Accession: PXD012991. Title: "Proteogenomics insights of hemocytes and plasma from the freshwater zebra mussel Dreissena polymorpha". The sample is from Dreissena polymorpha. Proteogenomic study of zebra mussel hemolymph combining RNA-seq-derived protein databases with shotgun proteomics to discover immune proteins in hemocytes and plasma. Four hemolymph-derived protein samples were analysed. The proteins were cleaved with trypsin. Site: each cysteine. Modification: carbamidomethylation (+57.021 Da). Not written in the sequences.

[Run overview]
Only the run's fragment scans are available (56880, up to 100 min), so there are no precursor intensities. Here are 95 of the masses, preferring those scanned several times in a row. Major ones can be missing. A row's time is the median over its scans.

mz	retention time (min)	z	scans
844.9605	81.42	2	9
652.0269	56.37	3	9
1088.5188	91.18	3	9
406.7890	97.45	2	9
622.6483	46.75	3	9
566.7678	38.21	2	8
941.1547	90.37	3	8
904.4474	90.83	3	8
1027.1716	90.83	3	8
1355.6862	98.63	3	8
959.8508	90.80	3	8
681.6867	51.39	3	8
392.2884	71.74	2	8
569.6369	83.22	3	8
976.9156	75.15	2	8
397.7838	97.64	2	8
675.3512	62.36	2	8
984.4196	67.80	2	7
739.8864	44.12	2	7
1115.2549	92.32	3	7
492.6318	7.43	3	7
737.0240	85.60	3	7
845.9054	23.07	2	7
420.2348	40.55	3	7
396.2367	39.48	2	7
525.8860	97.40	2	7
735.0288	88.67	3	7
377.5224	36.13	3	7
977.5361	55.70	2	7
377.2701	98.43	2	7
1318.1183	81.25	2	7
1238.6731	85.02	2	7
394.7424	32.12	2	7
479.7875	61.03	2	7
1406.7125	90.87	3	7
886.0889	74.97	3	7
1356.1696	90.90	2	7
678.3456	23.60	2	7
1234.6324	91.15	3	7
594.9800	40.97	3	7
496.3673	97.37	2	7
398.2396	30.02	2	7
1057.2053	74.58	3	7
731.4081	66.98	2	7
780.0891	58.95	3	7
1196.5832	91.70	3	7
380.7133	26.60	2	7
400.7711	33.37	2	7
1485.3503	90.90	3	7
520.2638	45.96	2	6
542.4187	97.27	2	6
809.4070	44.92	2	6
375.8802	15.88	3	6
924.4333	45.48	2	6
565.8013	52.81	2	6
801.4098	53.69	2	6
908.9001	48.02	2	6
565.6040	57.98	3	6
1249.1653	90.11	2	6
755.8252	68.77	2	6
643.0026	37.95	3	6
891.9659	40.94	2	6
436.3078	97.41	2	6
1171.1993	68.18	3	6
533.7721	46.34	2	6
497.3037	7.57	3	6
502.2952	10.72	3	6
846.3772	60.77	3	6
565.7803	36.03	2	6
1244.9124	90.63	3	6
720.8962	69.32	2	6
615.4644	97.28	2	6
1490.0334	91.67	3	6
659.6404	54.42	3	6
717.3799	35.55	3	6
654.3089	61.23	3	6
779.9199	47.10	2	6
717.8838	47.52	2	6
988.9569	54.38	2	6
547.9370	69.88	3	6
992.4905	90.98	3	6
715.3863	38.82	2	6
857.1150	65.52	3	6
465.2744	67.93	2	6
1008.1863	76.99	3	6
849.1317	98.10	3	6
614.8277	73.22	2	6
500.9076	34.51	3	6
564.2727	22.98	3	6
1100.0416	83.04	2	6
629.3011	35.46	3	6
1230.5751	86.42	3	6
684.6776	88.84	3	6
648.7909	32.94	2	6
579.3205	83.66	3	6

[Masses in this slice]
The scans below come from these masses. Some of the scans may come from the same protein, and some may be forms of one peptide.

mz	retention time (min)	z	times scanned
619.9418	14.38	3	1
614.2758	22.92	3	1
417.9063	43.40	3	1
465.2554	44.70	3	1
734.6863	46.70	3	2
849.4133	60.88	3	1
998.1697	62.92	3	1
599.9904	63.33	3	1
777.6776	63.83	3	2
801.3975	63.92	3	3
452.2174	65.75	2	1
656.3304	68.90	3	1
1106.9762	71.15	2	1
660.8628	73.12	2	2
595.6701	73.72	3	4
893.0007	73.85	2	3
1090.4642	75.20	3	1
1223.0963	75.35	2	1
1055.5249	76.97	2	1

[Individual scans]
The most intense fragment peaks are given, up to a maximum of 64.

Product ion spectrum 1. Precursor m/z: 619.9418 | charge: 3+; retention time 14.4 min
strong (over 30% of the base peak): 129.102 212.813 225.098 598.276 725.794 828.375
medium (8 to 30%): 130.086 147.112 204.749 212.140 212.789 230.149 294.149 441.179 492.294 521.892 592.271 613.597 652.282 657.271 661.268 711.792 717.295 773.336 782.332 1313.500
Annotation: 129.102 is y1-H2O, 598.276 is parent-CH4SO^3, 225.098 is b2, 725.794 is b12^2, 130.086 is y1-NH3, 147.112 is y1, 230.149 is y2-CH4SO, 294.149 is y2, 717.295 is b12-NH3^2, 773.336 is y12^2, 782.332 is b13^2, 441.179 is b4, 613.597 is parent-H2O^3, 661.268 is b11^2
First choice: HSSEEEREHAEELM[+15.9949]K picked at isotope +1
Match probability: 99%
Also possible: none found
Protein: Ferritin (DPMN_005114, A0A9D4RTK9)

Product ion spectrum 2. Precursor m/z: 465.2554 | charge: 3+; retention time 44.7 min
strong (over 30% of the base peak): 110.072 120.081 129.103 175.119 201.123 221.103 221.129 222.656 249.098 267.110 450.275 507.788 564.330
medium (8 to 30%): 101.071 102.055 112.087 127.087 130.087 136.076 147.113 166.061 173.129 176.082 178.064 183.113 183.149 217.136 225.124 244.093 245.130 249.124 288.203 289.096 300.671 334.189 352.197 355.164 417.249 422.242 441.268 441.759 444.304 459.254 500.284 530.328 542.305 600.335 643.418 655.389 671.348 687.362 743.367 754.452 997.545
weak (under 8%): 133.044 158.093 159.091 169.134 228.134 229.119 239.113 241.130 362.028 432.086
Annotation: 249.098 is b2-H2O, 110.072 is immonium H, 564.330 is y9^2, 507.788 is y8^2, 450.275 is y7^2, 175.119 is y1, 222.656 is y3^2, 267.110 is b2, 201.123 is internal ID-CO, 655.389 is y5-NH3, 422.242 is y10^3, 459.254 is parent-H2O^3, 101.071 is immonium Q, 441.759 is y7-NH3^2, 244.093 is internal DQ, 444.304 is y3, 352.197 is a3, 754.452 is y6-NH3, 441.268 is y7-H2O^2, 288.203 is y2, 102.055 is a1, 542.305 is y4-NH3, 112.087 is immonium R-NH3, 997.545 is y8-NH3, 228.134 is internal QV, 158.093 is y1-NH3, 229.119 is internal ID, 239.113 is a2
First choice: EHIDQVLDRIR
Match probability: 99%
Also possible: none found
Protein: Tubulin alpha chain (DPMN_058801, A0A9D4C2S2)

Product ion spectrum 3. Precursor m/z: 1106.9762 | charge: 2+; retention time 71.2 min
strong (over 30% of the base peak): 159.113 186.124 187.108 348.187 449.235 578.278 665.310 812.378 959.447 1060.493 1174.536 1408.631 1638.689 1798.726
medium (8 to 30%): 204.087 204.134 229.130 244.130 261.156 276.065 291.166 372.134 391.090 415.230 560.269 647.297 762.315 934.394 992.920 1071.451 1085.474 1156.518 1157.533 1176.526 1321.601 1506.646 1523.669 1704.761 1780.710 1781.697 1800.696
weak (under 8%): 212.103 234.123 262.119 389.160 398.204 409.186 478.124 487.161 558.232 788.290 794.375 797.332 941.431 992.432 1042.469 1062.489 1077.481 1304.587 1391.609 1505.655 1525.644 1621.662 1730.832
Annotation: 665.310 is y7, 812.378 is y8, 449.235 is y5, 959.447 is y9, 348.187 is y4, 1174.536 is y11, 1060.493 is y10, 159.113 is a2, 187.108 is b2, 1798.726 is y16, 186.124 is y2-H2O, 578.278 is y6, 1408.631 is y13, 1638.689 is y15, 291.166 is y3, 1321.601 is y12, 229.130 is internal GK[+43.0058], 204.134 is y2, 1523.669 is y14, 391.090 is internal CDD, 276.065 is internal CD, 244.130 is b3, 415.230 is b4, 647.297 is y7-H2O, 1781.697 is y16-NH3, 560.269 is y6-H2O, 1156.518 is y11-H2O, 1506.646 is y14-NH3, 1780.710 is y16-H2O, 794.375 is y8-H2O, 262.119 is internal FN, 398.204 is b4-NH3, 1621.662 is y15-NH3, 1505.655 is y14-H2O, 389.160 is internal GK[+43.0058]C, 941.431 is y9-H2O, 558.232 is b5-NH3, 1391.609 is y13-NH3, 788.290 is b7-NH3, 234.123 is internal FN-CO, 478.124 is internal CDDS, 1304.587 is y12-NH3
First choice: SVGK[+43.0058]CDDSFNTFFSETGSGK
Match probability: 90%
Also possible: none found
Protein: Tubulin alpha chain (DPMN_058801, A0A9D4C2S2)

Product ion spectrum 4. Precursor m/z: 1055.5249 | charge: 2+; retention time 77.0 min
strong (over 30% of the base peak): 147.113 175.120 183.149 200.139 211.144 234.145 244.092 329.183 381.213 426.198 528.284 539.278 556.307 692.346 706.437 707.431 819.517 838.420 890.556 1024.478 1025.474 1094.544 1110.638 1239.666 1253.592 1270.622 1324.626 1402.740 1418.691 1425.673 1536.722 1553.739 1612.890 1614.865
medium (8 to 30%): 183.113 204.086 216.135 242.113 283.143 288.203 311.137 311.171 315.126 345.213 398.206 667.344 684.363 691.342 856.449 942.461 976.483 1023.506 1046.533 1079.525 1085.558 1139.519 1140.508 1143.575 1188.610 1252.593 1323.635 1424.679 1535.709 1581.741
Annotation: 234.145 is y2, 1425.673 is y12 M+1, 528.284 is y4, 381.213 is y3, 838.420 is y6, 147.113 is y1, 556.307 is b5, 1025.474 is y8 M+1, 1253.592 is b12-NH3, 329.183 is b3, 1536.722 is y13-NH3 M+1, 1024.478 is y8, 692.346 is y5 M+1, 426.198 is b4-NH3, 539.278 is b5-NH3, 1324.626 is y11 M+1, 200.139 is b2, 1270.622 is b12, 691.342 is y5, 856.449 is b8, 216.135 is y2-H2O, 1252.593 is y10, 1424.679 is y12, 311.171 is b3-H2O, 684.363 is b6, 1139.519 is y9, 667.344 is b6-NH3, 1535.709 is y13-NH3, 1323.635 is y11, 183.113 is b2-NH3
First choice: KAENIQTALDGEFYFFSK picked at isotope +2
Match probability: 99%
Also possible: none found
Protein: Peptidase S9 prolyl oligopeptidase catalytic domain-containing protein (DPMN_096337, A0A9D4R4M7)

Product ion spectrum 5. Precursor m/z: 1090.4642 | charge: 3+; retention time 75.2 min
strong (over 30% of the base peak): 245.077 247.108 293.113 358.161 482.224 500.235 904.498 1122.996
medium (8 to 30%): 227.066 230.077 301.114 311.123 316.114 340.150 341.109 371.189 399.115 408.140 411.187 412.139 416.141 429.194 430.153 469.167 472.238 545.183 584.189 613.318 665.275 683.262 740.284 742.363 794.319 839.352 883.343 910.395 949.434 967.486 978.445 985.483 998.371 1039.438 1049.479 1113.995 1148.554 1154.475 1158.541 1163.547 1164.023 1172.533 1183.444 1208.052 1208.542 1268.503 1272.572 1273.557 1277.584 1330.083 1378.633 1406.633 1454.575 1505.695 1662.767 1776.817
Annotation: 245.077 is b2, 293.113 is y2-H2O, 1122.996 is b20^2, 500.235 is b5, 482.224 is b5-H2O, 358.161 is b3, 411.187 is b4-H2O, 985.483 is b9, 1277.584 is b11, 316.114 is internal AED, 1406.633 is b12, 1330.083 is b24^2, 340.150 is b3-H2O, 429.194 is b4, 613.318 is b6, 1172.533 is b21^2, 1148.554 is b10, 230.077 is internal DN, 1505.695 is b13, 227.066 is b2-H2O, 408.140 is y3-H2O, 301.114 is internal DNA, 742.363 is b7, 1113.995 is b20-H2O^2, 1208.052 is b22^2, 430.153 is internal AEDN, 1776.817 is b16, 1272.572 is b23^2, 416.141 is internal DNAD, 371.189 is internal DLAA, 469.167 is internal DTHD, 472.238 is a5, 1164.023 is b21-NH3^2, 311.123 is y2, 967.486 is b9-H2O, 1378.633 is a12
First choice: EDLAALEKDYEEVGVDTHDDVAEDNADEY
Match probability: 99%
Also possible: none found
Protein: Tubulin alpha chain (DPMN_058801, A0A9D4C2S2)

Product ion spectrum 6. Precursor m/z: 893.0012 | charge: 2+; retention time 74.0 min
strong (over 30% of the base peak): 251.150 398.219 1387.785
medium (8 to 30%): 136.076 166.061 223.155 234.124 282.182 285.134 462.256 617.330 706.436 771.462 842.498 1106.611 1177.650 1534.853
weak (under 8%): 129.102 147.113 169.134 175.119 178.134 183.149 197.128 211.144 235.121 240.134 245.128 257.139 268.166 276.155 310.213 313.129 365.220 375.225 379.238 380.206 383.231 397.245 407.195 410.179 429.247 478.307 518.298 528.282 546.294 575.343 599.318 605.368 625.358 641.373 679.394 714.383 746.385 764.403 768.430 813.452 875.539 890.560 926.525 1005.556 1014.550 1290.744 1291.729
Annotation: 251.150 is b2, 398.219 is b3, 1387.785 is y13, 771.462 is y7, 223.155 is a2, 617.330 is internal PLATYA, 842.498 is y8, 1177.650 is y11, 285.134 is internal HF, 462.256 is y4, 1106.611 is y10, 1534.853 is y14, 282.182 is internal PLA, 136.076 is immonium Y, 380.206 is b3-H2O, 211.144 is internal PL, 1005.556 is y9, 257.139 is internal HF-CO, 575.343 is y5, 183.149 is internal PL-CO, 129.102 is y1-H2O, 1014.550 is b9, 197.128 is internal PV, 383.231 is internal PLAT, 310.213 is internal PVI, 147.113 is y1, 276.155 is y2, 245.128 is internal FP, 1290.744 is y12, 546.294 is internal PLATY, 169.134 is internal PV-CO, 407.195 is internal ATYA, 268.166 is internal APV, 375.225 is y3, 679.394 is b6, 625.358 is internal PVISVE, 397.245 is internal PVIS, 429.247 is internal FPLA
First choice: IHFPLATYAPVISVEK
Match probability: 99%
Also possible: none found
Protein: Tubulin alpha chain (DPMN_058801, A0A9D4C2S2)

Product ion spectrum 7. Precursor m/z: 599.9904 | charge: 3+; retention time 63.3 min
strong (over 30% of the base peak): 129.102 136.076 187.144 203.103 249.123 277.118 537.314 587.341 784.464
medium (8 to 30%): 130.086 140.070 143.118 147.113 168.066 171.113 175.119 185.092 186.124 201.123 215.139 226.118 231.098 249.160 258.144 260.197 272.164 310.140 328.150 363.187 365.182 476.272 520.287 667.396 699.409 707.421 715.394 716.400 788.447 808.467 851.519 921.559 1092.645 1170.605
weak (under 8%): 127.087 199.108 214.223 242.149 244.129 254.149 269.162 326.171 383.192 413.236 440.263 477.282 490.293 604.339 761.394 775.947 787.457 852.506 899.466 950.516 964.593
Annotation: 187.144 is a2, 129.102 is y1-H2O, 587.341 is y5, 136.076 is immonium Y, 147.113 is y1, 215.139 is b2, 328.150 is internal PTE, 130.086 is y1-NH3, 260.197 is y2, 1170.605 is y10, 310.140 is internal PTE-H2O, 787.457 is y7, 254.149 is b3-H2O, 950.516 is y8
First choice: TLGLDKGYYSIPTEIK
Match probability: 98%
Also possible: none found
Protein: Peptidase S9 prolyl oligopeptidase catalytic domain-containing protein (DPMN_096337, A0A9D4R4M7)

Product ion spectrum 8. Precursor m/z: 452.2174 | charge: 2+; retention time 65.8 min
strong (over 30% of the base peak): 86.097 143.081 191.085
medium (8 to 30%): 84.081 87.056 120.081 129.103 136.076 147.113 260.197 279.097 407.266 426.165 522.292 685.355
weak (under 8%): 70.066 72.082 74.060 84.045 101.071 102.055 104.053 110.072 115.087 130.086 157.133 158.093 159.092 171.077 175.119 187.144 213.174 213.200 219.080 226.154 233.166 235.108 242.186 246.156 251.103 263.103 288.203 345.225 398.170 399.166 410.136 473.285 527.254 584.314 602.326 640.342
Annotation: 191.085 is a2, 86.097 is immonium L/I, 120.081 is immonium F, 685.355 is y5, 426.165 is internal YDF, 279.097 is internal YD, 147.113 is y1, 136.076 is immonium Y, 129.103 is y1-H2O, 407.266 is y3, 260.197 is y2, 84.081 is immonium K-NH3, 522.292 is y4, 104.053 is immonium M, 130.086 is y1-NH3, 219.080 is b2, 242.186 is y2-H2O, 263.103 is internal DF, 251.103 is internal YD-CO, 410.136 is internal MYD, 235.108 is internal DF-CO
First choice: SMYDFLK
Match probability: 99%
Also possible: none found
Protein: Uncharacterized protein (DPMN_104254, A0A9D4H9L0)
Probably mixed in: KPWDLIEQGLR [z=3] - 175.119 is y1, 226.154 is b2, 288.203 is y2, 345.225 is y3, 473.285 is y4, 602.326 is y5, 640.342 is b5

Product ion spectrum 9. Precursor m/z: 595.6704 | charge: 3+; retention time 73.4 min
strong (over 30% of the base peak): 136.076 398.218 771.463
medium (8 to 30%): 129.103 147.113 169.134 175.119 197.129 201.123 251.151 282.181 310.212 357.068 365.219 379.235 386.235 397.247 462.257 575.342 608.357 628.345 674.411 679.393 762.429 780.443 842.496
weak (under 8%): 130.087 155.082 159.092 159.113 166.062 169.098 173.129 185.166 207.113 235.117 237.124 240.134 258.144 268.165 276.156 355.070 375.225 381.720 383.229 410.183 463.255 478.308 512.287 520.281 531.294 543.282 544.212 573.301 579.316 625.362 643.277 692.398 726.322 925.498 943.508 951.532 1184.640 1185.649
The same neutral mass as scan 6, at another charge. The peaks in common include that scan's b6, y1, y2, y3, y4, y5, y7 and y8.
Annotation: 136.076 is immonium Y, 771.463 is y7, 398.218 is b3, 762.429 is b7-H2O, 386.235 is y7^2, 575.342 is y5, 197.129 is internal PV, 169.134 is internal PV-CO, 251.151 is b2, 129.103 is y1-H2O, 462.257 is y4, 674.411 is y6, 780.443 is b7, 842.496 is y8, 679.393 is b6, 397.247 is internal PVIS, 608.357 is b5, 201.123 is internal IS, 147.113 is y1, 282.181 is internal PLA, 310.212 is internal PVI, 258.144 is y2-H2O, 375.225 is y3, 130.087 is y1-NH3, 276.156 is y2, 512.287 is y14^3, 463.255 is b8-H2O^2, 169.098 is internal AP, 943.508 is b8, 383.229 is internal PLAT, 625.362 is internal PVISVE, 173.129 is internal IS-CO, 381.720 is b7-H2O^2, 925.498 is b8-H2O, 268.165 is internal APV
First choice: IHFPLATYAPVISVEK
Match probability: 99%
Also possible: none found
Protein: Tubulin alpha chain (DPMN_058801, A0A9D4C2S2)

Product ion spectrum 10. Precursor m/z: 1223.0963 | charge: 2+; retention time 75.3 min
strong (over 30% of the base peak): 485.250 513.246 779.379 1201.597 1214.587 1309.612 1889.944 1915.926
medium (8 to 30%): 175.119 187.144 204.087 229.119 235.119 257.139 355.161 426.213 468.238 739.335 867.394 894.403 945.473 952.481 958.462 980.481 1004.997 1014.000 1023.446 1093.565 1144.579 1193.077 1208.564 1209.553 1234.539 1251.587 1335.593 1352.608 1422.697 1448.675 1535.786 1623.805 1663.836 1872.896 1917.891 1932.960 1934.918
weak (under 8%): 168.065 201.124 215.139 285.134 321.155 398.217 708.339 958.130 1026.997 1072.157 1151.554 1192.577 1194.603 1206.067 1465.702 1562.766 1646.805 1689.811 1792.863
Annotation: 513.246 is b4, 779.379 is y7, 1915.926 is y17-NH3, 485.250 is a4, 1214.587 is parent-NH3^2, 1093.565 is b9, 980.481 is b8, 1335.593 is y12-NH3, 867.394 is b7, 1932.960 is y17, 894.403 is y8, 175.119 is y1, 355.161 is internal PEQ, 257.139 is internal FH-CO, 1023.446 is y9, 1234.539 is y11-NH3, 1352.608 is y12, 958.462 is y17-NH3^2, 739.335 is b6, 235.119 is internal HP, 229.119 is b2, 1448.675 is y13-NH3, 187.144 is internal IT-CO, 1251.587 is y11, 952.481 is a8, 285.134 is internal FH, 708.339 is y6, 201.124 is a2, 1194.603 is b10, 1465.702 is y13, 1026.997 is y18-NH3^2, 215.139 is internal IT, 1689.811 is y15-NH3, 398.217 is internal LFH
First choice: DLFHPEQLITGK[+43.0058]EDAANNYAR
Match probability: 70%
Also possible: none found
Protein: Tubulin alpha chain (DPMN_058801, A0A9D4C2S2), if the peptide is right

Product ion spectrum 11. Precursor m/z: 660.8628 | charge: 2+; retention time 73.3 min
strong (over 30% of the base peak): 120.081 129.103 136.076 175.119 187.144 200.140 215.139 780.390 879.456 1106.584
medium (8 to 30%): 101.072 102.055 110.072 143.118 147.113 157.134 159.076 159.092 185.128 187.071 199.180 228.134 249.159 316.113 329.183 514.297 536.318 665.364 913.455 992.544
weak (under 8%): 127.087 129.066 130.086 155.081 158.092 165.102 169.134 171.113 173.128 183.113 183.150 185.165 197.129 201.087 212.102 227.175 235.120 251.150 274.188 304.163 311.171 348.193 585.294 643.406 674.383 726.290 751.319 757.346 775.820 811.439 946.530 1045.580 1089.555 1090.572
Annotation: 187.144 is a2, 879.456 is y7, 120.081 is immonium F, 215.139 is b2, 175.119 is y1, 1106.584 is y9, 200.140 is internal LN-CO, 780.390 is y6, 329.183 is b3, 665.364 is y5, 992.544 is y8, 228.134 is internal LN, 102.055 is immonium E, 536.318 is y4, 197.129 is b2-H2O, 1089.555 is y9-NH3, 311.171 is b3-H2O, 158.092 is y1-NH3
First choice: TLNIVDETFIR
Match probability: 99%
Also possible: none found
Protein: ATP-grasp domain-containing protein (DPMN_007915, A0A9D4MXD5)

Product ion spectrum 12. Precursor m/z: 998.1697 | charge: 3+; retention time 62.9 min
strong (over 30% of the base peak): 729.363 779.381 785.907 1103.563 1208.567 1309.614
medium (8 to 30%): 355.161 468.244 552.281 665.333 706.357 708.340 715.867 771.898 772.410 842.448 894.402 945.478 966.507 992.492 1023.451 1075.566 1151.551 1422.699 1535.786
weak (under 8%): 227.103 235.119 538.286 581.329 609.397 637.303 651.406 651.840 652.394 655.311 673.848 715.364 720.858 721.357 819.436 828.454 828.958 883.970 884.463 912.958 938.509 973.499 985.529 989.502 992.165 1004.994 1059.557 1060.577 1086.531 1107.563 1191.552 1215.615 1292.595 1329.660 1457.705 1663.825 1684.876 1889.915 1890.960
Annotation: 1103.563 is b9, 1309.614 is y12, 729.363 is b12^2, 1208.567 is y11, 785.907 is b13^2, 779.381 is y7, 1422.699 is y13, 355.161 is internal PEQ, 1023.451 is y9, 966.507 is b8, 945.478 is y17^2, 665.333 is b11^2, 894.402 is y8, 1075.566 is a9, 468.244 is internal PEQL, 1535.786 is y14, 842.448 is b14^2, 1151.551 is y10, 992.492 is parent-NH3^3, 708.340 is y6, 706.357 is b6, 552.281 is b9^2, 227.103 is internal PE, 1292.595 is y12-NH3, 1329.660 is b11, 985.529 is b17^2, 1457.705 is b12, 819.436 is b7, 884.463 is b15-NH3^2, 655.311 is y12^2, 637.303 is y5, 235.119 is internal HP, 1663.825 is y15, 1191.552 is y11-NH3, 1107.563 is b19^2, 992.165 is parent-H2O^3, 581.329 is internal PEQLI, 1086.531 is b9-NH3, 883.970 is b15-H2O^2, 938.509 is a8, 1004.994 is y18-H2O^2
First choice: TGIYRDLFHPEQLITGKEDAANNYAR
Match probability: 99%
Also possible: none found
Protein: Tubulin alpha chain (DPMN_058801, A0A9D4C2S2)

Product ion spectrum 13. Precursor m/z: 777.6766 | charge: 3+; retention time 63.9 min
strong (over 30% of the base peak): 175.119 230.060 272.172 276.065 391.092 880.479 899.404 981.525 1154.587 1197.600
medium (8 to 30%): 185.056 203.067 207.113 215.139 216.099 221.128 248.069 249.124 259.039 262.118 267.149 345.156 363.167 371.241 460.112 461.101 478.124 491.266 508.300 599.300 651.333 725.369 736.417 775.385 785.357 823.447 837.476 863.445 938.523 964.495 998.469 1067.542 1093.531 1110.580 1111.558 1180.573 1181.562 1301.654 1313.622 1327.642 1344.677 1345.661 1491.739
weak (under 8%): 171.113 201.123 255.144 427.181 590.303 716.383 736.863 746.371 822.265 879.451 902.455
Annotation: 272.172 is y2, 276.065 is b2, 981.525 is y9, 880.479 is y8, 1197.600 is y11, 391.092 is b3, 175.119 is y1, 1344.677 is y12, 508.300 is y4, 185.056 is internal DS-H2O, 371.241 is y3, 216.099 is internal NT, 478.124 is b4, 460.112 is b4-H2O, 1180.573 is y11-NH3, 345.156 is internal FNT-H2O, 964.495 is y9-NH3, 363.167 is internal FNT, 823.447 is y7, 1327.642 is y12-NH3, 221.128 is internal TF-CO, 599.300 is y11^2, 491.266 is y9^2, 863.445 is y8-NH3, 248.069 is a2, 249.124 is internal TF, 262.118 is internal FN, 203.067 is internal DS, 1491.739 is y13, 736.417 is y6, 1093.531 is y10-NH3, 822.265 is b7-H2O, 746.371 is y13^2, 255.144 is y2-NH3, 590.303 is y11-H2O^2
First choice: CDDSFNTFFSETGSGK[+43.0058]HVPR
Match probability: 90%
Also possible: none found
Protein: Tubulin alpha chain (DPMN_058801, A0A9D4C2S2)

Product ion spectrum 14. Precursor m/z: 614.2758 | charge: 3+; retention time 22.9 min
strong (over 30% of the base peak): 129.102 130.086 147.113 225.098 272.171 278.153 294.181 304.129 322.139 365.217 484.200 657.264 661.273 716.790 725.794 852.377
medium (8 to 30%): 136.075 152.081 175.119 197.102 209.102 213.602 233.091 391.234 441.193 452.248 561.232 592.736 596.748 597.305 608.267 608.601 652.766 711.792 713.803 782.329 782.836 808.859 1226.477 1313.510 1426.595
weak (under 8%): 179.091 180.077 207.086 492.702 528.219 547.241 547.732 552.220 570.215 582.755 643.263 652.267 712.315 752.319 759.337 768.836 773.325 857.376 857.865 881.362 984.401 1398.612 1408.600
Annotation: 129.102 is y1-H2O, 147.113 is y1, 725.794 is b12^2, 225.098 is b2, 130.086 is y1-NH3, 278.153 is y2, 716.790 is b12-H2O^2, 661.273 is b11^2, 852.377 is y14^2, 561.232 is b9^2, 596.748 is b10^2, 391.234 is y3, 608.601 is parent-NH3^3, 652.766 is b11-NH3^2, 197.102 is a2, 782.836 is b13^2 M+1, 808.859 is y13^2, 209.102 is internal HA, 782.329 is b13^2, 608.267 is parent-H2O^3, 652.267 is b11-H2O^2, 207.086 is b2-H2O, 773.325 is b13-H2O^2, 984.401 is b8, 570.215 is b5, 492.702 is b8^2, 552.220 is b9-H2O^2
First choice: HSSEEEREHAEELMK
Match probability: 99%
Also possible: none found
Protein: Ferritin (DPMN_005114, A0A9D4RTK9)

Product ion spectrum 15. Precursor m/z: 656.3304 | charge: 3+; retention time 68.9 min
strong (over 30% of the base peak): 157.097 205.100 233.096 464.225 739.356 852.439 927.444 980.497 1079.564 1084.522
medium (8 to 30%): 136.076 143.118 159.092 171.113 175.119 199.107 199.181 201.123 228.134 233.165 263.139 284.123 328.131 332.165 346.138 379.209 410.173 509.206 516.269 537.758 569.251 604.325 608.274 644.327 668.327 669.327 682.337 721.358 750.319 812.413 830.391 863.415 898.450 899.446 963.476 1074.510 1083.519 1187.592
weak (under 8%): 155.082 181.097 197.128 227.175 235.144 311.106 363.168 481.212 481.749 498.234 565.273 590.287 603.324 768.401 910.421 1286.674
Annotation: 927.444 is y8, 464.225 is y8^2, 143.118 is a2, 175.119 is y1, 136.076 is immonium Y, 830.391 is y7, 1074.510 is y9, 1187.592 is y10, 509.206 is internal PTM[+15.9949]Y, 516.269 is y4, 171.113 is b2, 379.209 is y3, 644.327 is y5, 608.274 is internal PTM[+15.9949]YV, 721.358 is internal PTM[+15.9949]YVL, 410.173 is internal M[+15.9949]YV, 537.758 is y9^2, 284.123 is internal PGE, 910.421 is y8-NH3, 498.234 is b5-H2O, 1286.674 is y11
First choice: GLPTM[+15.9949]YVLFPGEQHGFR picked at isotope +2
Match probability: 98%
Also possible: none found
Protein: Peptidase S9 prolyl oligopeptidase catalytic domain-containing protein (DPMN_096337, A0A9D4R4M7)

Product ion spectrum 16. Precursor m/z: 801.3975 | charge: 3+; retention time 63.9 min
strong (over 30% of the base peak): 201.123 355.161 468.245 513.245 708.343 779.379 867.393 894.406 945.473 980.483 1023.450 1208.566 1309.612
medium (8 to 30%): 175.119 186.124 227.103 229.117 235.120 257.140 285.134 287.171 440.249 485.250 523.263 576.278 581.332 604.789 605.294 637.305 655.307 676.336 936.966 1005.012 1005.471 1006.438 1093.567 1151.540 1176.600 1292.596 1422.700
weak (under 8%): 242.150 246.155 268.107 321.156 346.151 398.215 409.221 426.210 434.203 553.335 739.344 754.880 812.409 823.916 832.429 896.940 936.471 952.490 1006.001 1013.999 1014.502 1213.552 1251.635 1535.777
Compared with scan 12, the neutral mass is about 590.32 Da lighter. Recurring here: that scan's y9, y10, y11, y12, y12^2, y13, y14 and y17^2. Shifted by that mass, divided by the ion's charge: scan 12's b7 to 229.117 (b2 here), b9 to 513.245 (b4 here), b11 to 739.344 (b6 here), b12 to 867.393 (b7 here), b12^2 to 434.203 (b7^2 here).
Annotation: 1023.450 is y9, 1309.612 is y12, 894.406 is y8, 779.379 is y7, 945.473 is y17^2, 980.483 is b8, 1208.566 is y11, 355.161 is internal PEQ, 513.245 is b4, 468.245 is internal PEQL, 708.343 is y6, 201.123 is a2, 867.393 is b7, 485.250 is a4, 186.124 is internal GK, 1422.700 is y13, 1093.567 is b9, 637.305 is y5, 229.117 is b2, 285.134 is internal FH, 257.140 is internal FH-CO, 235.120 is internal HP, 936.966 is y17-NH3^2, 175.119 is y1, 605.294 is y11^2 M+1, 1151.540 is y10, 655.307 is y12^2, 227.103 is internal PE, 581.332 is internal PEQLI, 576.278 is y10^2, 523.263 is y4, 1176.600 is b10-H2O, 676.336 is y18^3, 287.171 is internal TGK, 1292.596 is y12-NH3, 604.789 is y11^2, 832.429 is y15^2, 739.344 is b6, 936.471 is y17-H2O^2, 1014.502 is y18^2 M+1, 434.203 is b7^2, 409.221 is y3, 823.916 is y15-NH3^2, 1535.777 is y14, 1251.635 is b11, 246.155 is y2, 812.409 is b14^2, 952.490 is a8, 754.880 is b13^2, 896.940 is y16^2, 242.150 is internal QL, 1013.999 is y18^2
First choice: DLFHPEQLITGKEDAANNYAR
Match probability: 99%
Also possible: none found
Protein: Tubulin alpha chain (DPMN_058801, A0A9D4C2S2)

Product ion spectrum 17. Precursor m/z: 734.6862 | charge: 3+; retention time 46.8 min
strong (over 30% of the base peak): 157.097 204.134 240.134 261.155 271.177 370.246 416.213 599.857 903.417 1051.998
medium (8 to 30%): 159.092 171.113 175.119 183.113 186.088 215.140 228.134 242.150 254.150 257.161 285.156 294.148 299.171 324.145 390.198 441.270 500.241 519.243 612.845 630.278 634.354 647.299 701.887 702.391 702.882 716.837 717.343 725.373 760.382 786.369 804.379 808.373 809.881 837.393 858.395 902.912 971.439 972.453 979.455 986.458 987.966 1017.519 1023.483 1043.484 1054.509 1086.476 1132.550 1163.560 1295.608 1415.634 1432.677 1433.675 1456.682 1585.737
Annotation: 157.097 is b2, 261.155 is y2, 1051.998 is y18^2, 903.417 is y14^2 M+1, 1295.608 is y10, 902.912 is y14^2, 228.134 is b3, 299.171 is internal GAGL, 809.881 is y12^2, 1043.484 is y18-NH3^2, 987.966 is y16^2, 1017.519 is y8, 186.088 is internal GAG, 390.198 is y3, 519.243 is y4, 630.278 is y5-NH3, 760.382 is y6, 285.156 is b4, 647.299 is y5, 1415.634 is y11-NH3, 979.455 is y16-NH3^2, 1433.675 is y11 M+1, 159.092 is immonium W, 171.113 is internal GL, 324.145 is internal WH, 257.161 is a4, 242.150 is internal LQ, 717.343 is y11^2 M+1, 716.837 is y11^2, 1432.677 is y11, 1023.483 is y17^2, 1132.550 is y9, 971.439 is b17^2
First choice: VGAGLGEWHYDKELQEEKN
Match probability: 99%
Also possible: none found
Protein: Ferritin (DPMN_005114, A0A9D4RTK9)

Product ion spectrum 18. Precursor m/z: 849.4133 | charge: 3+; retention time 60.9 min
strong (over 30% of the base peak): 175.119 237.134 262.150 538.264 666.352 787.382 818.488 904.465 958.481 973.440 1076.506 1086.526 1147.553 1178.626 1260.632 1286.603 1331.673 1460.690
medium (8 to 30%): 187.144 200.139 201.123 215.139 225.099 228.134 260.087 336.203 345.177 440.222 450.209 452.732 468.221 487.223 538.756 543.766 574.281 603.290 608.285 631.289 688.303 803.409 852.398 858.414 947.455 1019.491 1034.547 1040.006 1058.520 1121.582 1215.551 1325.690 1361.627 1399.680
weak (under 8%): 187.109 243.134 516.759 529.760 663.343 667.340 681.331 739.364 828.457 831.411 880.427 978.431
Annotation: 1076.506 is y9, 1147.553 is y10, 262.150 is y2, 1260.632 is y11, 973.440 is b10, 904.465 is y7, 1286.603 is b13, 538.264 is y4, 666.352 is y5, 175.119 is y1, 958.481 is y18^2, 1460.690 is y13, 787.382 is b8, 1331.673 is y12, 1086.526 is b11, 1215.551 is b12, 1040.006 is y19^2, 631.289 is b6, 608.285 is b12^2, 803.409 is y6, 574.281 is y10^2, 440.222 is a5, 538.756 is y9^2, 543.766 is b11^2, 452.732 is y7^2, 688.303 is b7, 468.221 is b5, 450.209 is b5-H2O, 225.099 is internal SH, 228.134 is internal GVA, 858.414 is b9, 603.290 is a6, 1399.680 is b14, 215.139 is internal LE-CO, 1058.520 is y9-H2O, 1019.491 is y8, 487.223 is b10^2, 529.760 is y9-H2O^2, 187.109 is internal VS, 880.427 is y16^2, 243.134 is internal LE
First choice: SGVSHYGVADLEALAGDTHKFESR
Match probability: 99%
Also possible: none found
Protein: Peptidase S9 prolyl oligopeptidase catalytic domain-containing protein (DPMN_096337, A0A9D4R4M7)

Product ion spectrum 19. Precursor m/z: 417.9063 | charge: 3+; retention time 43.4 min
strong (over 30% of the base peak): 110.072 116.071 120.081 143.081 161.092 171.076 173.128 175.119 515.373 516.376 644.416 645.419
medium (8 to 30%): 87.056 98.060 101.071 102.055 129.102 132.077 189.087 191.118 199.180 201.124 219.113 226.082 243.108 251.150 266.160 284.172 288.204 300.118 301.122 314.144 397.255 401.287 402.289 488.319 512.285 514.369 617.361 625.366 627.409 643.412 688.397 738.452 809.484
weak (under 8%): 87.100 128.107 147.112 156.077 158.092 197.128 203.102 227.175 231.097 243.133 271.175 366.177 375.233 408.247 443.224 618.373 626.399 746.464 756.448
Annotation: 173.128 is a2, 110.072 is immonium H, 284.172 is y2, 625.366 is y5, 129.102 is y1-H2O, 738.452 is y6, 512.285 is y4, 101.071 is immonium Q, 201.124 is b2, 809.484 is y7, 266.160 is y2-H2O, 397.255 is y3, 87.056 is immonium N, 147.112 is y1, 443.224 is b4
First choice: TVNQALLDLHK
Match probability: 99%
Also possible: none found
Protein: Ferritin (DPMN_005114, A0A9D4RTK9)

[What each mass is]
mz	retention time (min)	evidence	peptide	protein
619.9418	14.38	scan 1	HSSEEEREHAEELM[+15.9949]K picked at isotope +1	Ferritin (A0A9D4RTK9)
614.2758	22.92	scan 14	HSSEEEREHAEELMK	Ferritin (A0A9D4RTK9)
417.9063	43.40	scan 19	TVNQALLDLHK	Ferritin (A0A9D4RTK9)
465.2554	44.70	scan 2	EHIDQVLDRIR	Tubulin alpha chain (A0A9D4C2S2)
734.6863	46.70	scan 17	VGAGLGEWHYDKELQEEKN	Ferritin (A0A9D4RTK9)
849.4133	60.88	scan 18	SGVSHYGVADLEALAGDTHKFESR	Peptidase S9 prolyl oligopeptidase catalytic domain-containing protein (A0A9D4R4M7)
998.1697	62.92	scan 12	TGIYRDLFHPEQLITGKEDAANNYAR	Tubulin alpha chain (A0A9D4C2S2)
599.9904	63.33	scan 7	TLGLDKGYYSIPTEIK	Peptidase S9 prolyl oligopeptidase catalytic domain-containing protein (A0A9D4R4M7)
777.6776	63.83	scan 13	CDDSFNTFFSETGSGK[+43.0058]HVPR	Tubulin alpha chain (A0A9D4C2S2)
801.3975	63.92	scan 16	DLFHPEQLITGKEDAANNYAR	Tubulin alpha chain (A0A9D4C2S2)
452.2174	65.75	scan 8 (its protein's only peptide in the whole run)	SMYDFLK	Uncharacterized protein (A0A9D4H9L0) (rests on one peptide)
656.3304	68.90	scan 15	GLPTM[+15.9949]YVLFPGEQHGFR picked at isotope +2	Peptidase S9 prolyl oligopeptidase catalytic domain-containing protein (A0A9D4R4M7)
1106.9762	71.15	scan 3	SVGK[+43.0058]CDDSFNTFFSETGSGK	Tubulin alpha chain (A0A9D4C2S2)
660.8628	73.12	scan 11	TLNIVDETFIR	ATP-grasp domain-containing protein (A0A9D4MXD5)
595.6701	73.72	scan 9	IHFPLATYAPVISVEK	Tubulin alpha chain (A0A9D4C2S2)
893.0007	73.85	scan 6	IHFPLATYAPVISVEK	Tubulin alpha chain (A0A9D4C2S2)
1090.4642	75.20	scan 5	EDLAALEKDYEEVGVDTHDDVAEDNADEY	Tubulin alpha chain (A0A9D4C2S2)
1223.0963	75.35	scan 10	DLFHPEQLITGK[+43.0058]EDAANNYAR (uncertain)	Tubulin alpha chain (A0A9D4C2S2), if the peptide is right
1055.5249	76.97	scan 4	KAENIQTALDGEFYFFSK picked at isotope +2	Peptidase S9 prolyl oligopeptidase catalytic domain-containing protein (A0A9D4R4M7)

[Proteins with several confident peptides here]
- Scans 1, 14, 17 and 19: 3 peptides of Ferritin (DPMN_005114, A0A9D4RTK9). These scans cover residues 55-69, 107-117 and 156-174 of its 174 residues.
- Scans 2, 3, 5, 6, 9, 12, 13 and 16: 7 peptides of Tubulin alpha chain (DPMN_058801, A0A9D4C2S2). These scans cover residues 41-64, 80-105, 113-123, 265-280 and 423-451 of its 451 residues. Scan 10 may belong here too.
- Scans 4, 7, 15 and 18: 4 peptides of Peptidase S9 prolyl oligopeptidase catalytic domain-containing protein (DPMN_096337, A0A9D4R4M7). These scans cover residues 373-388, 522-545 and 606-640 of its 659 residues.